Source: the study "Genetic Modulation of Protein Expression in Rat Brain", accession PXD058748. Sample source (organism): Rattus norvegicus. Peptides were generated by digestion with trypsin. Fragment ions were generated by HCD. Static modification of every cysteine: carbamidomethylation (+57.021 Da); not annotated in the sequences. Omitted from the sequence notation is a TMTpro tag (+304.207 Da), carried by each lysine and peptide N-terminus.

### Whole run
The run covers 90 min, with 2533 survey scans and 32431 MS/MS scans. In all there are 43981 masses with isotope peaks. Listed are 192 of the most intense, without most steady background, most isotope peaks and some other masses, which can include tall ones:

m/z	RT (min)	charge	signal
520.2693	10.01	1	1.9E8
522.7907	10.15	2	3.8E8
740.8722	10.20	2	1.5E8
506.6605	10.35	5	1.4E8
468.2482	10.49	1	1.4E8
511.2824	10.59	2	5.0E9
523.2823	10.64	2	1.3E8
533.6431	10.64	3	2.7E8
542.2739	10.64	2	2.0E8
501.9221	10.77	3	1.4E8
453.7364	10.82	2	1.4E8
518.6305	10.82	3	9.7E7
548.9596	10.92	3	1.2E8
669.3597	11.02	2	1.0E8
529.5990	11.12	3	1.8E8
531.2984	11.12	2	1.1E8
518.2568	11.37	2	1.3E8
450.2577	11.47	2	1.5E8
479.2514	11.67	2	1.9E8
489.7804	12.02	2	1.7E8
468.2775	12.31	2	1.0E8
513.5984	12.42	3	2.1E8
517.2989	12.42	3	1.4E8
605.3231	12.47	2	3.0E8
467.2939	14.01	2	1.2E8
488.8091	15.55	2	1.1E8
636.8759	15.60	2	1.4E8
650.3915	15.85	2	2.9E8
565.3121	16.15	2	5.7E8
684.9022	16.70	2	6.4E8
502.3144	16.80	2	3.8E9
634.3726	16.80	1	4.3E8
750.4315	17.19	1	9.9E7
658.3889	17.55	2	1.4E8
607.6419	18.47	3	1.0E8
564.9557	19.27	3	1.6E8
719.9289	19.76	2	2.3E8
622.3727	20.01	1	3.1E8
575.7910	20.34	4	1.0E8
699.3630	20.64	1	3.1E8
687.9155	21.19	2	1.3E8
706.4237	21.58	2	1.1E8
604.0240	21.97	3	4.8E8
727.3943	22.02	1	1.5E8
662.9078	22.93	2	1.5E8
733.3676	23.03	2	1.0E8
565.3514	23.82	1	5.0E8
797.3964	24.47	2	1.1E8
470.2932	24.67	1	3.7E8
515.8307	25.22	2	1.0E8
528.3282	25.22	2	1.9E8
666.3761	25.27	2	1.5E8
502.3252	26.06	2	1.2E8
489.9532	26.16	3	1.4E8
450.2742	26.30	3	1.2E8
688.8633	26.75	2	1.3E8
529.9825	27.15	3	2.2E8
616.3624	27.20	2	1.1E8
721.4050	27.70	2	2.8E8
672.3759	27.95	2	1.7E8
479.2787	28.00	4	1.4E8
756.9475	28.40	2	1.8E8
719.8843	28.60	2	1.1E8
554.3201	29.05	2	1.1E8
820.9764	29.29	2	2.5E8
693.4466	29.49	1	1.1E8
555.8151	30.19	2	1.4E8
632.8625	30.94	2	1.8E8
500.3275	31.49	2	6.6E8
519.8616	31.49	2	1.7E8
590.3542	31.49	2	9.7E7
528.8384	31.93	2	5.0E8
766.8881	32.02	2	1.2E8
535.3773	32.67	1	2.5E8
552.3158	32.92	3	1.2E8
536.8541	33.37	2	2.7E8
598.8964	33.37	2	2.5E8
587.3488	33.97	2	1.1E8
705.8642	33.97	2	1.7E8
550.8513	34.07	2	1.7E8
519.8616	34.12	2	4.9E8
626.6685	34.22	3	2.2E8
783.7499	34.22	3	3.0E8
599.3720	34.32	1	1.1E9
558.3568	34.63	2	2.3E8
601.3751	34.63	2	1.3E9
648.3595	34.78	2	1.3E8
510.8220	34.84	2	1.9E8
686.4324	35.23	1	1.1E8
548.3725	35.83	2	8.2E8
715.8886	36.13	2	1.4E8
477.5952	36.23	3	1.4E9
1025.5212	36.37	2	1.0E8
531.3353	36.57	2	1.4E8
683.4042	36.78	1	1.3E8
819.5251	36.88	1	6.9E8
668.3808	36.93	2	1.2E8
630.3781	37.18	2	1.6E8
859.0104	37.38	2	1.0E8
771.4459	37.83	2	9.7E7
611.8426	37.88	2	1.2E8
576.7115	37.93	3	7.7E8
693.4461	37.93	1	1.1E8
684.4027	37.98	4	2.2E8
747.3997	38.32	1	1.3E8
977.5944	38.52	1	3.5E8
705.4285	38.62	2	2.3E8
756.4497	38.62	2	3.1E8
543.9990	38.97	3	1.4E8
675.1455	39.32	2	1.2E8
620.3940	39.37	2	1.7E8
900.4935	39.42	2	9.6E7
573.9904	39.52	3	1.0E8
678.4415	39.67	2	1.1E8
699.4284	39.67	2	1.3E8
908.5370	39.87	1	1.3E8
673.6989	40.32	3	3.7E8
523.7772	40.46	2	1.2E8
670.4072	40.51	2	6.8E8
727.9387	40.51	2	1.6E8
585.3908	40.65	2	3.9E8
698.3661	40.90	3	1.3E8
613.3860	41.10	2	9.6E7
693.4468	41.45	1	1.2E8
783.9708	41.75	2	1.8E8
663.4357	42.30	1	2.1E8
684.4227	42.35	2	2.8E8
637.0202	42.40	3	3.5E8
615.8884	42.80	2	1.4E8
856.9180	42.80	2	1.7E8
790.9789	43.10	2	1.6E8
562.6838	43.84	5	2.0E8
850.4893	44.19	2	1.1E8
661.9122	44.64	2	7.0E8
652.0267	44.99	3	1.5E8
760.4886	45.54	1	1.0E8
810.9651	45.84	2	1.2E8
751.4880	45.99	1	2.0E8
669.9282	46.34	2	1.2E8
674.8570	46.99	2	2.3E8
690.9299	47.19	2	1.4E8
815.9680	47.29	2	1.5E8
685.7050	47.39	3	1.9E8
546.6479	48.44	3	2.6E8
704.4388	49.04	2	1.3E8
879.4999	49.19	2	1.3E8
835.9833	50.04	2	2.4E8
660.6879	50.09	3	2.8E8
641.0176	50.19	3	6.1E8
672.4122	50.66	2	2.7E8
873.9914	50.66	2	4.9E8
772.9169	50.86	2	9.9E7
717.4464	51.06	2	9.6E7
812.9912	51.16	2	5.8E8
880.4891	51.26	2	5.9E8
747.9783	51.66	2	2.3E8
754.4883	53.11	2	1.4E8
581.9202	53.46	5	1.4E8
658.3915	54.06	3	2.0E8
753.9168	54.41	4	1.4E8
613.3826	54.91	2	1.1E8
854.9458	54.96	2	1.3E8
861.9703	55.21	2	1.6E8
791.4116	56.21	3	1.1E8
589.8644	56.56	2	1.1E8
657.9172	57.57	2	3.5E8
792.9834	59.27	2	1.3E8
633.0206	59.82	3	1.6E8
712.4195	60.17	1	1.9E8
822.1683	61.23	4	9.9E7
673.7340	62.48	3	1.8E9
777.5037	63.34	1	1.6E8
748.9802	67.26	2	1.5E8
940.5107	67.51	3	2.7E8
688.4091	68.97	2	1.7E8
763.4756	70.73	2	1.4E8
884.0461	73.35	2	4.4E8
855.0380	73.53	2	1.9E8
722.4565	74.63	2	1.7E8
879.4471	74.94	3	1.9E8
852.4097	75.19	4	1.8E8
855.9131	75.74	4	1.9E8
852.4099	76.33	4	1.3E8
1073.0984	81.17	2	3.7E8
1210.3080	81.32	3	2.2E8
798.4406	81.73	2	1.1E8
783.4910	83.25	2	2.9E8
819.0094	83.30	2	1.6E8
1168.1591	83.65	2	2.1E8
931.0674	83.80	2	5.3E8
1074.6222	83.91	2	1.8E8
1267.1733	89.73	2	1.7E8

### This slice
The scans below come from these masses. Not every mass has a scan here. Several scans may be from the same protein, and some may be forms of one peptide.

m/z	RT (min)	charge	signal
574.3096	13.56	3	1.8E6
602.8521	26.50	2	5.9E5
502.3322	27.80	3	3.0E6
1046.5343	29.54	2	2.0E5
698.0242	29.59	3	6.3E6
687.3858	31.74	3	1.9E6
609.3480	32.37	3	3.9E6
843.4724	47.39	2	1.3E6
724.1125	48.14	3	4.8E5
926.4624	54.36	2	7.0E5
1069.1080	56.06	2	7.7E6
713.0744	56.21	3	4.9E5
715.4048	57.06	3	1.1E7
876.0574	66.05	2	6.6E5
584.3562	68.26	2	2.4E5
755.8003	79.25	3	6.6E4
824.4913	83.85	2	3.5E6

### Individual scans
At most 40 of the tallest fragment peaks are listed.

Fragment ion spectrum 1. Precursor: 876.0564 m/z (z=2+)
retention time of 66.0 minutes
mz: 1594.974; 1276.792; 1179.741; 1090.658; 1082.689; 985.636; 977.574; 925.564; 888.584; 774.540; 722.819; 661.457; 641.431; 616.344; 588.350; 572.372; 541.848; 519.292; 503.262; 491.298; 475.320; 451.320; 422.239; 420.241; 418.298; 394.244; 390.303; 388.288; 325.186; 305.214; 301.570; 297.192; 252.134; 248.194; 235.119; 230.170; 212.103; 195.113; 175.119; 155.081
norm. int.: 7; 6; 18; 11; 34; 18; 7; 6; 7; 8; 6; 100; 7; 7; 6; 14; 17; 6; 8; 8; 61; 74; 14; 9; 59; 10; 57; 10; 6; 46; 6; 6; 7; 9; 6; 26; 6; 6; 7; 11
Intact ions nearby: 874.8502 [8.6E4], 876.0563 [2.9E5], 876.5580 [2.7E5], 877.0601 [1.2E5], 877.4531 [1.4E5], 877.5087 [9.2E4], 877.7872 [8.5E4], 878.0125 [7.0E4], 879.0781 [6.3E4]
Rank 1: LGPPPPGGLPIK (prob. 99%)
Interpreted peaks: 155.081 [internal GP]; 195.113 [internal PP]; 212.103 [internal PGG]; 252.134 [internal GPP]; 305.214 [tag ion]; 325.186 [internal PGGL]; 390.303 [a1]; 418.298 [b1]; 422.239 [internal PPGGL]; 451.320 [y1]; 475.320 [b2]; 503.262 [internal PPPPGG]; 519.292 [internal PPPGGL]; 541.848 [y8(2+)]; 572.372 [b3]; 661.457 [y3]; 774.540 [y4]; 888.584 [y6]; 977.574 [b8]; 985.636 [y7]; 1082.689 [y8]; 1090.658 [b9]; 1179.741 [y9]; 1276.792 [y10]

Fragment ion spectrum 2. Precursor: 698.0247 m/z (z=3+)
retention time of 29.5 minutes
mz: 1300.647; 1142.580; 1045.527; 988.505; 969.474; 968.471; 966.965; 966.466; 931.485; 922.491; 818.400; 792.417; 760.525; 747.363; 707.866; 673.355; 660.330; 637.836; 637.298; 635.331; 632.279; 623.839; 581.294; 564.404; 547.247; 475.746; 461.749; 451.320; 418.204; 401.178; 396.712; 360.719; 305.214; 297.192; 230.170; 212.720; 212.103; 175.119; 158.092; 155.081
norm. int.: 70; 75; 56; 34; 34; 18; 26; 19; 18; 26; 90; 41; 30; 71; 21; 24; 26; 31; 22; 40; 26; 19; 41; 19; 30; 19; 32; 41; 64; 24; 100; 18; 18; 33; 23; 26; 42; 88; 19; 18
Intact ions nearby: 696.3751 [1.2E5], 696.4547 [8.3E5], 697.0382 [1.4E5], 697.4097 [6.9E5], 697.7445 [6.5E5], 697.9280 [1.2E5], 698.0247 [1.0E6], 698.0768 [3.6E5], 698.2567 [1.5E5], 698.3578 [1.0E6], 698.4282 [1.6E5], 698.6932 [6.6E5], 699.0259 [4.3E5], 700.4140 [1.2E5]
Rank 1: RESDGTPGGLASLENER (prob. 99%)
Interpreted peaks: 155.081 [internal PG]; 158.092 [y1-NH3]; 175.119 [y1]; 212.103 [internal PGG]; 305.214 [tag ion]; 396.712 [b4(2+)]; 401.178 [y3-NH3]; 418.204 [y3]; 475.746 [b6(2+)]; 547.247 [y4]; 581.294 [b9(2+)]; 637.836 [b10(2+)]; 660.330 [y5]; 673.355 [b11(2+)]; 707.866 [b12-H2O(2+)]; 747.363 [y6]; 792.417 [b4]; 818.400 [y7]; 931.485 [y8]; 988.505 [y9]; 1045.527 [y10]; 1142.580 [y11]; 1300.647 [y13]

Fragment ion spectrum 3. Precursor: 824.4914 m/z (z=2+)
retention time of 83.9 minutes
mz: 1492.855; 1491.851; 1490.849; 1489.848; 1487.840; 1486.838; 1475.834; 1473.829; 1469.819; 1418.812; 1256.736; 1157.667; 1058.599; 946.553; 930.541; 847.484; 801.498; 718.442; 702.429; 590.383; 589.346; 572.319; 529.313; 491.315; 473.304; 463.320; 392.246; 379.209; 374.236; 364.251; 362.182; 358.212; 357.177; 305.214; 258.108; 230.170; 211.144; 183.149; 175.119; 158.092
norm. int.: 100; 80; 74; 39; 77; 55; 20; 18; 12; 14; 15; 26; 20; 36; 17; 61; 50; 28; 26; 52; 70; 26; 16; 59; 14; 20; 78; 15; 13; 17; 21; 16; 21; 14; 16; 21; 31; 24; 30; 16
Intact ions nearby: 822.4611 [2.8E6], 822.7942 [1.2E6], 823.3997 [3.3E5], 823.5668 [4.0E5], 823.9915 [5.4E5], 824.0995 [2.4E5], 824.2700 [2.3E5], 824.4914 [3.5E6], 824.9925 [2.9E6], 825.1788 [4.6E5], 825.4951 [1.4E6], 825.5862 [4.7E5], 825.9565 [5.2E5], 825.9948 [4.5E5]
Rank 1: SVVQEVLPLFGR (prob. 99%)
Interpreted peaks: 158.092 [y1-NH3]; 175.119 [y1]; 183.149 [internal LP-CO]; 211.144 [internal LP]; 258.108 [internal QE]; 305.214 [tag ion]; 357.177 [internal VQE]; 358.212 [internal PLF]; 362.182 [y3-NH3]; 364.251 [a1]; 379.209 [y3]; 392.246 [b1]; 463.320 [a2]; 473.304 [b2-H2O]; 491.315 [b2]; 572.319 [y5-NH3]; 589.346 [y5]; 590.383 [b3]; 702.429 [y6]; 718.442 [b4]; 801.498 [y7]; 847.484 [b5]; 930.541 [y8]; 946.553 [b6]; 1058.599 [y9]; 1157.667 [y10]; 1256.736 [y11]

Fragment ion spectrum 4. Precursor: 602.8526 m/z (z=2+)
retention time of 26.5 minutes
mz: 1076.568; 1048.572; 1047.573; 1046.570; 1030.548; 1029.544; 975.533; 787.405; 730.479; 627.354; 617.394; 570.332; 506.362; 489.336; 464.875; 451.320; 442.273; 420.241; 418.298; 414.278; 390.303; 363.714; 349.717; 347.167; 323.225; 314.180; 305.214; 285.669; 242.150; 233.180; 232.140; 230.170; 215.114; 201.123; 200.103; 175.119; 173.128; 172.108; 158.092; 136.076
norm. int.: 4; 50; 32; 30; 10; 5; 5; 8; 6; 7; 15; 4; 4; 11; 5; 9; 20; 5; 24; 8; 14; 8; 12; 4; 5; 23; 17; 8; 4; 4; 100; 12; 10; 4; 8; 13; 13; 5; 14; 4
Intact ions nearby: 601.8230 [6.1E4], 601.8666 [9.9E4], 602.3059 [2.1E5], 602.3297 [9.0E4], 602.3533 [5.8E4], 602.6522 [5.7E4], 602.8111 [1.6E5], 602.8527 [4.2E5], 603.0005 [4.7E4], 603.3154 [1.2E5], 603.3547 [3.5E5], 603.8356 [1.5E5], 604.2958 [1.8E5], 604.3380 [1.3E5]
Rank 1: IAQLQDGR (prob. 99%)
Interpreted peaks: 158.092 [y1-NH3]; 172.108 [internal AQ-CO]; 175.119 [y1]; 200.103 [internal AQ]; 215.114 [y2-NH3]; 232.140 [y2]; 242.150 [internal QL]; 305.214 [tag ion]; 347.167 [y3]; 390.303 [a1]; 418.298 [b1]; 489.336 [b2]; 617.394 [b3]; 730.479 [b4]; 787.405 [y7]

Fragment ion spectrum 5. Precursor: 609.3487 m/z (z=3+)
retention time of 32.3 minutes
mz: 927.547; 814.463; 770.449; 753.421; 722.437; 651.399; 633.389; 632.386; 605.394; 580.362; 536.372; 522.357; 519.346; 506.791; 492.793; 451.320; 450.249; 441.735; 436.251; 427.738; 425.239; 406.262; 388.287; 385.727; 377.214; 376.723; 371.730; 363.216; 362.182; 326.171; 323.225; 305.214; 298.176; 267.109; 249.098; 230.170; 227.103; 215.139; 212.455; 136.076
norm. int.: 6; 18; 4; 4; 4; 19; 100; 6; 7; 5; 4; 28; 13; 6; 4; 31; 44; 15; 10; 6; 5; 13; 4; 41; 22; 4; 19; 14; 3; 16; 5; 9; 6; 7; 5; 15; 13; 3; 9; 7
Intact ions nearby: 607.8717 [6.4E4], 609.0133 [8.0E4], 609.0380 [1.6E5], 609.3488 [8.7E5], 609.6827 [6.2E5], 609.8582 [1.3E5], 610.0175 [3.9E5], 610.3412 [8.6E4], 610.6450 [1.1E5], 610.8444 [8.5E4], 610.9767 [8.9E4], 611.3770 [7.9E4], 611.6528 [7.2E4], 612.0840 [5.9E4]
Rank 1: TLNHEIYEAK (prob. 99%)
Interpreted peaks: 136.076 [imm(Y)]; 249.098 [internal HE-H2O]; 267.109 [internal HE]; 305.214 [tag ion]; 376.723 [b4-H2O(2+)]; 377.214 [b4-NH3(2+)]; 385.727 [b4(2+)]; 406.262 [b1]; 441.735 [b5-NH3(2+)]; 450.249 [b5(2+)]; 451.320 [y1]; 506.791 [b6(2+)]; 519.346 [b2]; 522.357 [y2]; 605.394 [a3]; 633.389 [b3]; 651.399 [y3]; 753.421 [b4-NH3]; 770.449 [b4]; 814.463 [y4]; 927.547 [y5]

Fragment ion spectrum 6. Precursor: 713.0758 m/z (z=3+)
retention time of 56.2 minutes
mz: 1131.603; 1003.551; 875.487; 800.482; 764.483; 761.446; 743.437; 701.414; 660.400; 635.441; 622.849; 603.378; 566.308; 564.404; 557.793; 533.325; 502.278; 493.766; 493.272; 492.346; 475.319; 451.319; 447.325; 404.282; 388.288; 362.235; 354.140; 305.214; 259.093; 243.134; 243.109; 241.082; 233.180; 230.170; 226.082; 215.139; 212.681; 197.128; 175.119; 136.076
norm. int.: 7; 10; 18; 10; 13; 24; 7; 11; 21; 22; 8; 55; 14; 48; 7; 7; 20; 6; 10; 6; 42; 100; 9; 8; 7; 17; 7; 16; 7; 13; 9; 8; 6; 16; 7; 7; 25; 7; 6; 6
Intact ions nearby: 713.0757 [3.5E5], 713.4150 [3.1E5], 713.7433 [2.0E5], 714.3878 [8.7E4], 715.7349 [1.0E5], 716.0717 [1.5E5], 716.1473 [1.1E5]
Rank 1: GLQGTNQQLEEALK (prob. 99%)
Interpreted peaks: 215.139 [internal LE-CO]; 241.082 [internal EE-H2O]; 243.109 [internal NQ]; 243.134 [internal LE]; 259.093 [internal EE]; 305.214 [tag ion]; 362.235 [b1]; 447.325 [a2]; 451.319 [y1]; 475.319 [b2]; 564.404 [y2]; 603.378 [b3]; 635.441 [y3]; 660.400 [b4]; 743.437 [b5-H2O]; 761.446 [b5]; 764.483 [y4]; 875.487 [b6]; 1003.551 [b7]; 1131.603 [b8]

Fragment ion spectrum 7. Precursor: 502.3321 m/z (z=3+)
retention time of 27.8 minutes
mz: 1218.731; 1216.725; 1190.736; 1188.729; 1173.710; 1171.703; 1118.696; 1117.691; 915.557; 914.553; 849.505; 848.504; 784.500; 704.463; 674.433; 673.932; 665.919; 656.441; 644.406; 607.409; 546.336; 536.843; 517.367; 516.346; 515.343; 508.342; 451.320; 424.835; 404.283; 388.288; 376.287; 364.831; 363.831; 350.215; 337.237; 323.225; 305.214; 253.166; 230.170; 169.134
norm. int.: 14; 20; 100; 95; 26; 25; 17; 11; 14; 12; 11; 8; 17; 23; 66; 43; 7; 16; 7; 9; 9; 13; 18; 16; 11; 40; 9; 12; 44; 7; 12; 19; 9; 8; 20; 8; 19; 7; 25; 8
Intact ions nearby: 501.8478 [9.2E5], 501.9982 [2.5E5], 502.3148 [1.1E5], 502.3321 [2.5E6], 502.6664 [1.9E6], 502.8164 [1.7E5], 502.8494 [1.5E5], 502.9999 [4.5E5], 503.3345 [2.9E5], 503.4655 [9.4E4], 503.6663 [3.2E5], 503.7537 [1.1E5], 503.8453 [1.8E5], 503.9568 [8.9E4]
Rank 1: VLRQPVGK (prob. 98%)
Interpreted peaks: 305.214 [tag ion]; 337.237 [b3(2+)]; 376.287 [a1]; 404.283 [b1]; 451.320 [y1]; 508.342 [y2]; 517.367 [b2]; 607.409 [y3]; 656.441 [b3-NH3]; 704.463 [y4]; 784.500 [b4-NH3]

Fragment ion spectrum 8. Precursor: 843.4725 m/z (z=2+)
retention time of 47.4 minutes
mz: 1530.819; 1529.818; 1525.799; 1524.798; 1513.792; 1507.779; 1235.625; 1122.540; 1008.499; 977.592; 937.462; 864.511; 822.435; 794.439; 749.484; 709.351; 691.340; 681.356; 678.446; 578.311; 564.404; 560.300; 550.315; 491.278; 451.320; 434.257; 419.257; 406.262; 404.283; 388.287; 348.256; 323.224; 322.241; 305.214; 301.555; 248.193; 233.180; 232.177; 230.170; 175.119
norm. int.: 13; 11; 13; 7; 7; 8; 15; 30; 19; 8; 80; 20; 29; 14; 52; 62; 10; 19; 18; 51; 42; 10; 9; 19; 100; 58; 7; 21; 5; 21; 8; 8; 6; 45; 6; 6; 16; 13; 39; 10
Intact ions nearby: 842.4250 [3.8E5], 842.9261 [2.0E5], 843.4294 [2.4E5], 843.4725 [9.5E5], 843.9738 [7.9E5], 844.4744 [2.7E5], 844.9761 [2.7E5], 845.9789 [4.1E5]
Rank 1: EGSMIDANLK (prob. 99%)
Interpreted peaks: 305.214 [tag ion]; 406.262 [a1]; 434.257 [b1]; 451.320 [y1]; 491.278 [b2]; 550.315 [a3]; 560.300 [b3-H2O]; 564.404 [y2]; 578.311 [b3]; 678.446 [y3]; 681.356 [a4]; 691.340 [b4-H2O]; 709.351 [b4]; 749.484 [y4]; 794.439 [a5]; 822.435 [b5]; 864.511 [y5]; 937.462 [b6]; 977.592 [y6]; 1008.499 [b7]; 1122.540 [b8]; 1235.625 [b9]

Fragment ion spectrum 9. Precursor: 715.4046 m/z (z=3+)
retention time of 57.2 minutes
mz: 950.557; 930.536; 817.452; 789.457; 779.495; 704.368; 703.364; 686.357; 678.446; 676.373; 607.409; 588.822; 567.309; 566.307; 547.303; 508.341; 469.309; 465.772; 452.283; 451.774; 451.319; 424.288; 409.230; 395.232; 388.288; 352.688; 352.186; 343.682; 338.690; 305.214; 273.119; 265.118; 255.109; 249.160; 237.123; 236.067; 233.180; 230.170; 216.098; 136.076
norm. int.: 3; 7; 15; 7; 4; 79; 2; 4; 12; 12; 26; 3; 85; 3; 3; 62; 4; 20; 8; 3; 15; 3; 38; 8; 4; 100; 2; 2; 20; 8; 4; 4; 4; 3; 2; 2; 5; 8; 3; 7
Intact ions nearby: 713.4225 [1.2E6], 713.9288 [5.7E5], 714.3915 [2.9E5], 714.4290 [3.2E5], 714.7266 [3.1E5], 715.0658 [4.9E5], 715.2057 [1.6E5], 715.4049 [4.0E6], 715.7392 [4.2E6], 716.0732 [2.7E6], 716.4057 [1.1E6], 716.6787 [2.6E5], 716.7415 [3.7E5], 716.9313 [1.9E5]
Rank 1: FDHILYTGNTAVGK (prob. 99%)
Interpreted peaks: 136.076 [imm(Y)]; 216.098 [internal NT]; 237.123 [internal YT-CO]; 255.109 [internal TGN-H2O]; 265.118 [internal YT]; 273.119 [internal TGN]; 305.214 [tag ion]; 343.682 [b3-H2O(2+)]; 352.688 [b3(2+)]; 409.230 [b4(2+)]; 424.288 [a1]; 451.319 [y1]; 452.283 [b1]; 465.772 [b5(2+)]; 508.341 [y2]; 547.303 [b6(2+)]; 567.309 [b2]; 588.822 [b7-H2O(2+)]; 607.409 [y3]; 676.373 [a3]; 678.446 [y4]; 686.357 [b3-H2O]; 704.368 [b3]; 779.495 [y5]; 789.457 [y12(2+)]; 817.452 [b4]; 930.536 [b5]; 950.557 [y7]

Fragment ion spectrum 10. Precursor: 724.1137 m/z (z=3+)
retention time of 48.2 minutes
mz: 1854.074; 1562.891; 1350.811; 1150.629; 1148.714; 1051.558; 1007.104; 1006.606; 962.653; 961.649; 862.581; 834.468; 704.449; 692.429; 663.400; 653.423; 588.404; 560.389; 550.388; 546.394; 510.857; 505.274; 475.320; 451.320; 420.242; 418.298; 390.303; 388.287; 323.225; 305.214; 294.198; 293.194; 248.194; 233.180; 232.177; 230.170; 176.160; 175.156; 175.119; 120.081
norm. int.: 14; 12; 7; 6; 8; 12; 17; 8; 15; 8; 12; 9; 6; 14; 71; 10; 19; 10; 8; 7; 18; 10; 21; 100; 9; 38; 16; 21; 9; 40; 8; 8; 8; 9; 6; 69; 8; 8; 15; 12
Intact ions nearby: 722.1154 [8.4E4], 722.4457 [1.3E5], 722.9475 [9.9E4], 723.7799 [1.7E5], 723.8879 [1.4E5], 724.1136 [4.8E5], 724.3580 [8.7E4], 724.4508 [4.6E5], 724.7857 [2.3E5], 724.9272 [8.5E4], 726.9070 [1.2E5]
Rank 1: LGIKVGETTPDK (prob. 99%)
Interpreted peaks: 305.214 [tag ion]; 390.303 [a1]; 418.298 [b1]; 451.320 [y1]; 475.320 [b2]; 510.857 [b4(2+)]; 546.394 [internal IK]; 560.389 [b5(2+)]; 588.404 [b3]; 653.423 [b7(2+)]; 663.400 [y3]; 1051.558 [y7]; 1150.629 [y8]

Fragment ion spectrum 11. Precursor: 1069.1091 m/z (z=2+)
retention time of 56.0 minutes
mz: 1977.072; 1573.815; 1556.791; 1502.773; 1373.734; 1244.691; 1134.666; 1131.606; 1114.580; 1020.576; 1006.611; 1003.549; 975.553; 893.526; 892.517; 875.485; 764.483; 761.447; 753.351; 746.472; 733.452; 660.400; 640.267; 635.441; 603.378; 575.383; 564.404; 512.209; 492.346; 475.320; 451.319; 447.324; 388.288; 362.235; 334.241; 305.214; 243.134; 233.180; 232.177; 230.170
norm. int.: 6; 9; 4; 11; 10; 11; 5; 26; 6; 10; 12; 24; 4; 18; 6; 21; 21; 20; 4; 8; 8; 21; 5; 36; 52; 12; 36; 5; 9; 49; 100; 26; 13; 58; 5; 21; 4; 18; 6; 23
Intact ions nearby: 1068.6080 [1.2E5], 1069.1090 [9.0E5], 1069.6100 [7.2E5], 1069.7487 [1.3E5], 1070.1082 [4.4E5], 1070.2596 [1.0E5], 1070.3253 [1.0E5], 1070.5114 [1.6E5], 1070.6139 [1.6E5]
Same neutral mass as scan 6, at another charge and at about the same time. Recurring here: that scan's b5, b6, b7, b8, y1, y2, y3 and y4.
Rank 1: GLQGTNQQLEEALK (prob. 99%)
Interpreted peaks: 243.134 [internal LE]; 305.214 [tag ion]; 334.241 [a1]; 362.235 [b1]; 447.324 [a2]; 451.319 [y1]; 475.320 [b2]; 564.404 [y2]; 575.383 [a3]; 603.378 [b3]; 635.441 [y3]; 660.400 [b4]; 733.452 [a5]; 746.472 [y4-H2O]; 761.447 [b5]; 764.483 [y4]; 875.485 [b6]; 893.526 [y5]; 975.553 [a7]; 1003.549 [b7]; 1006.611 [y6]; 1114.580 [b8-NH3]; 1131.606 [b8]; 1134.666 [y7]; 1244.691 [b9]; 1373.734 [b10]; 1502.773 [b11]; 1556.791 [b12-NH3]; 1573.815 [b12]

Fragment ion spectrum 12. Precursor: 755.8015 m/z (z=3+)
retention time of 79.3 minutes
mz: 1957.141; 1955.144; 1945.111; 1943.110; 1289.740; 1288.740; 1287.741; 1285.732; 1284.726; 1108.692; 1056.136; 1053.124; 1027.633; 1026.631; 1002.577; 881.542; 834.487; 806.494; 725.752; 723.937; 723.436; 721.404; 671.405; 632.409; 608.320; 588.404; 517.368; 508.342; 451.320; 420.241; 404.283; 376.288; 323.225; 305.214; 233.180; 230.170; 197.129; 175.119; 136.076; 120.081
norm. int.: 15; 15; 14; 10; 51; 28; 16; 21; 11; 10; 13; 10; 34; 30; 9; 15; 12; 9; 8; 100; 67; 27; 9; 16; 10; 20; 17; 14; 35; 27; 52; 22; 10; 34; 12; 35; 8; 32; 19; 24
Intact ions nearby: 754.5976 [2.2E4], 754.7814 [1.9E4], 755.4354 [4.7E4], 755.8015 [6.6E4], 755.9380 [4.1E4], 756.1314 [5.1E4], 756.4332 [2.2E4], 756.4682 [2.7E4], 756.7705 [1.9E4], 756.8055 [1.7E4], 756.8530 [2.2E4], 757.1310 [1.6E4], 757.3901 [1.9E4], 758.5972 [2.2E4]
Rank 1: VIALEGDIIRPIGYK (prob. 99%)
Interpreted peaks: 136.076 [imm(Y)]; 305.214 [tag ion]; 376.288 [a1]; 404.283 [b1]; 451.320 [y1]; 517.368 [b2]; 588.404 [b3]; 632.409 [y8(2+)]; 671.405 [y3]; 881.542 [y5]; 1002.577 [b7]

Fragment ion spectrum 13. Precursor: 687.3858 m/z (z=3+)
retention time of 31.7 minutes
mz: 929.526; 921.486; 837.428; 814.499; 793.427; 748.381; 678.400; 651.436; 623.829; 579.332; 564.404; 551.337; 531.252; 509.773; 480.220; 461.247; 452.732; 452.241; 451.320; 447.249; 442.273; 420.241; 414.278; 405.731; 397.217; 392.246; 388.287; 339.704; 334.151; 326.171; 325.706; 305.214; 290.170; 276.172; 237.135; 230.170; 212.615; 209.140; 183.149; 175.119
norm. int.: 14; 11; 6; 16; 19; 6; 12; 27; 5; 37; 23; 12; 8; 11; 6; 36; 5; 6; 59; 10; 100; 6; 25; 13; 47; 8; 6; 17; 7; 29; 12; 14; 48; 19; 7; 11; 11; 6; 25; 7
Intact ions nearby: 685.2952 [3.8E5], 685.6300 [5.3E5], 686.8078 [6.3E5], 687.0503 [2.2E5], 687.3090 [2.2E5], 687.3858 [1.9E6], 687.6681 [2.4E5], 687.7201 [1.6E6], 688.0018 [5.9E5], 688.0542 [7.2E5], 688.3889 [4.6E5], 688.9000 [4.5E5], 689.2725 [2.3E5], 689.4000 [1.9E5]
Rank 1: HHVDQPIDYSLK (prob. 99%)
Interpreted peaks: 209.140 [internal HV-CO]; 237.135 [internal HV]; 290.170 [b2(2+)]; 305.214 [tag ion]; 326.171 [internal PID]; 339.704 [b3(2+)]; 397.217 [b4(2+)]; 414.278 [a1]; 442.273 [b1]; 451.320 [y1]; 452.241 [b5-H2O(2+)]; 452.732 [b5-NH3(2+)]; 461.247 [b5(2+)]; 480.220 [internal HVDQ]; 509.773 [b6(2+)]; 551.337 [a2]; 564.404 [y2]; 579.332 [b2]; 623.829 [b8(2+)]; 651.436 [y3]; 678.400 [b3]; 793.427 [b4]; 814.499 [y4]; 921.486 [b5]; 929.526 [y5]

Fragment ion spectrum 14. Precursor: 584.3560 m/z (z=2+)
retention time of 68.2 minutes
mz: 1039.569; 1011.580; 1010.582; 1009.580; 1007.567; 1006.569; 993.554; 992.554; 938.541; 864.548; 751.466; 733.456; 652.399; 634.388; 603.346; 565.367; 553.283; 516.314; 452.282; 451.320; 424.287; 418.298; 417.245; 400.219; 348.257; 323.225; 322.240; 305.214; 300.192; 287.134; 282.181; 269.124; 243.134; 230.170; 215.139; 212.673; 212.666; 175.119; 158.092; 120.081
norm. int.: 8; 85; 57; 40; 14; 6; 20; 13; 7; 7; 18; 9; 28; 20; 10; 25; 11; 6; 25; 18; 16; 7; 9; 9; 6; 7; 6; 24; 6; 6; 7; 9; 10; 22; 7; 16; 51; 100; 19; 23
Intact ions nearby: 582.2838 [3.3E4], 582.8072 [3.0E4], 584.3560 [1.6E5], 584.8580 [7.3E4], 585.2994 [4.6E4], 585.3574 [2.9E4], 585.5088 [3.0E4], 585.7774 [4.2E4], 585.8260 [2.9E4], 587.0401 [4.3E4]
Rank 1: FLSVLER (prob. 80%); alternatively FISVIER (prob. 10%)
The sequence fits with Ile and with Leu.
Interpreted peaks (first sequence): 120.081 [imm(F)]; 158.092 [y1-NH3]; 175.119 [y1]; 215.139 [internal LE-CO]; 243.134 [internal LE]; 282.181 [internal LSV-H2O]; 287.134 [y2-NH3]; 300.192 [internal LSV]; 305.214 [tag ion]; 400.219 [y3-NH3]; 417.245 [y3]; 424.287 [a1]; 452.282 [b1]; 516.314 [y4]; 565.367 [b2]; 603.346 [y5]; 634.388 [b3-H2O]; 652.399 [b3]; 733.456 [b4-H2O]; 751.466 [b4]; 864.548 [b5]

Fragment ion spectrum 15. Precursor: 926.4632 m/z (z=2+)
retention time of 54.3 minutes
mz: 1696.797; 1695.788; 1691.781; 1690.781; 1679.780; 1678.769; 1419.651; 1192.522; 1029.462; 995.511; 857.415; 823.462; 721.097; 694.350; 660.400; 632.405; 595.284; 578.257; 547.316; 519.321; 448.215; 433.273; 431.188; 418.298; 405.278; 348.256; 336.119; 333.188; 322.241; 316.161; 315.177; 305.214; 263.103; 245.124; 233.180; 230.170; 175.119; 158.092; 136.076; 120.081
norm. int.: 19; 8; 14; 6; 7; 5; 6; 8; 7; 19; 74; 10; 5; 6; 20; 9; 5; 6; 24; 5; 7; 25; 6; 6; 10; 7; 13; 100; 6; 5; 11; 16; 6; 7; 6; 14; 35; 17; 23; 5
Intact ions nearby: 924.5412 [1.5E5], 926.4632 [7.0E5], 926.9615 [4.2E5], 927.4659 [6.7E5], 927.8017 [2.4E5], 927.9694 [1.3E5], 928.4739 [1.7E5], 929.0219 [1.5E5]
Rank 1: QNLYGDYVFDASR (prob. 99%)
Interpreted peaks: 120.081 [imm(F)]; 136.076 [imm(Y)]; 158.092 [y1-NH3]; 175.119 [y1]; 245.124 [y2-NH3]; 263.103 [internal FD]; 305.214 [tag ion]; 315.177 [y3-H2O]; 316.161 [y3-NH3]; 333.188 [y3]; 336.119 [internal YGD]; 405.278 [a1]; 431.188 [y4-NH3]; 433.273 [b1]; 448.215 [y4]; 519.321 [a2]; 547.316 [b2]; 578.257 [y5-NH3]; 595.284 [y5]; 632.405 [a3]; 660.400 [b3]; 694.350 [y6]; 823.462 [b4]; 857.415 [y7]; 995.511 [b6]; 1029.462 [y9]; 1192.522 [y10]; 1419.651 [y12]

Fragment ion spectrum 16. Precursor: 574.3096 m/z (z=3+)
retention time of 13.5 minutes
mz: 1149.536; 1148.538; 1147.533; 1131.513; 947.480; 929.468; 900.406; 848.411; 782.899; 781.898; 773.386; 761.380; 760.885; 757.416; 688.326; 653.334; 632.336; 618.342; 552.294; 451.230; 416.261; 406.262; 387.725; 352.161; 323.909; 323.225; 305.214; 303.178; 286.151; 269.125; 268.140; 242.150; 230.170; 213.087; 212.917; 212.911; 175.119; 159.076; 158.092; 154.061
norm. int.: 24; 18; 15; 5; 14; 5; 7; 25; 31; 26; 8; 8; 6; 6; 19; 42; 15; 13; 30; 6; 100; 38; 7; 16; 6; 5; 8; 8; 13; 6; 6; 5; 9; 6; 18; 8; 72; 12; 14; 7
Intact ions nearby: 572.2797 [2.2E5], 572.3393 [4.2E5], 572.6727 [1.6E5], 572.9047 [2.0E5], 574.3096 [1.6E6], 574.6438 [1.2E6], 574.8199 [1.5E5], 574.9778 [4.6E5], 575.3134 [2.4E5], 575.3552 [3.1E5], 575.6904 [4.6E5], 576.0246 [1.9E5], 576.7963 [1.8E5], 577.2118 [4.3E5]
Rank 1: TPDRVSETDIQR (prob. 99%)
Interpreted peaks: 158.092 [y1-NH3]; 175.119 [y1]; 213.087 [internal PD]; 242.150 [internal IQ]; 286.151 [y2-NH3]; 303.178 [y2]; 305.214 [tag ion]; 387.725 [b4(2+)]; 406.262 [b1]; 416.261 [y3]; 552.294 [y9(2+)]; 618.342 [b3]; 632.336 [y5]; 653.334 [b9(2+)]; 757.416 [b4-NH3]; 761.380 [y6]; 848.411 [y7]; 929.468 [y8-H2O]; 947.480 [y8]

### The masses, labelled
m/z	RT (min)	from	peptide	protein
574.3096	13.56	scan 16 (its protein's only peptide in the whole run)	TPDRVSETDIQR	Scg5 (rests on one peptide)
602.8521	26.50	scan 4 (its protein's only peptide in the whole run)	IAQLQDGR	Tmem132b (rests on one peptide)
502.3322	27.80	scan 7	VLRQPVGK	Maob
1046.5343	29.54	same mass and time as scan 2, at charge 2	RESDGTPGGLASLENER	RCG57450 (A6JH59)
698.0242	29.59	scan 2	RESDGTPGGLASLENER	RCG57450 (A6JH59)
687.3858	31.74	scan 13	HHVDQPIDYSLK	Apc
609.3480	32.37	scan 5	TLNHEIYEAK	Maob
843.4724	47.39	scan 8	EGSMIDANLK	Cog4
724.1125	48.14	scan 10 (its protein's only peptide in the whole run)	LGIKVGETTPDK	Ndufv2 (rests on one peptide)
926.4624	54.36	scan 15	QNLYGDYVFDASR	Apc
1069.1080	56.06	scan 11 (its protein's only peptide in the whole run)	GLQGTNQQLEEALK	Hddc3 (rests on one peptide)
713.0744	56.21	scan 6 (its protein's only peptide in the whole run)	GLQGTNQQLEEALK	Hddc3 (rests on one peptide)
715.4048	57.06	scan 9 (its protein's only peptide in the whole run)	FDHILYTGNTAVGK	Aldh3a2 (rests on one peptide)
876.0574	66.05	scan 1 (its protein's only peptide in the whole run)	LGPPPPGGLPIK	Cracdl (rests on one peptide)
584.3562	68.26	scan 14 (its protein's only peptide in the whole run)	FLSVLER (I or L uncertain)	Lmo7 (rests on one peptide)
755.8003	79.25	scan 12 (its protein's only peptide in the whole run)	VIALEGDIIRPIGYK	Immp2l (rests on one peptide)
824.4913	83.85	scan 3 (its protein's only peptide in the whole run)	SVVQEVLPLFGR	Dgkq (rests on one peptide)

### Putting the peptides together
- Scans 5 and 7: 2 peptides of Amine oxidase [flavin-containing] B (Maob, P19643). These scans cover residues 249-258 and 413-420 of its 520 residues.
- Scans 13 and 15: 2 peptides of Adenomatous polyposis coli protein (Apc, P70478). These scans cover residues 791-803 and 1169-1180 of its 2842 residues.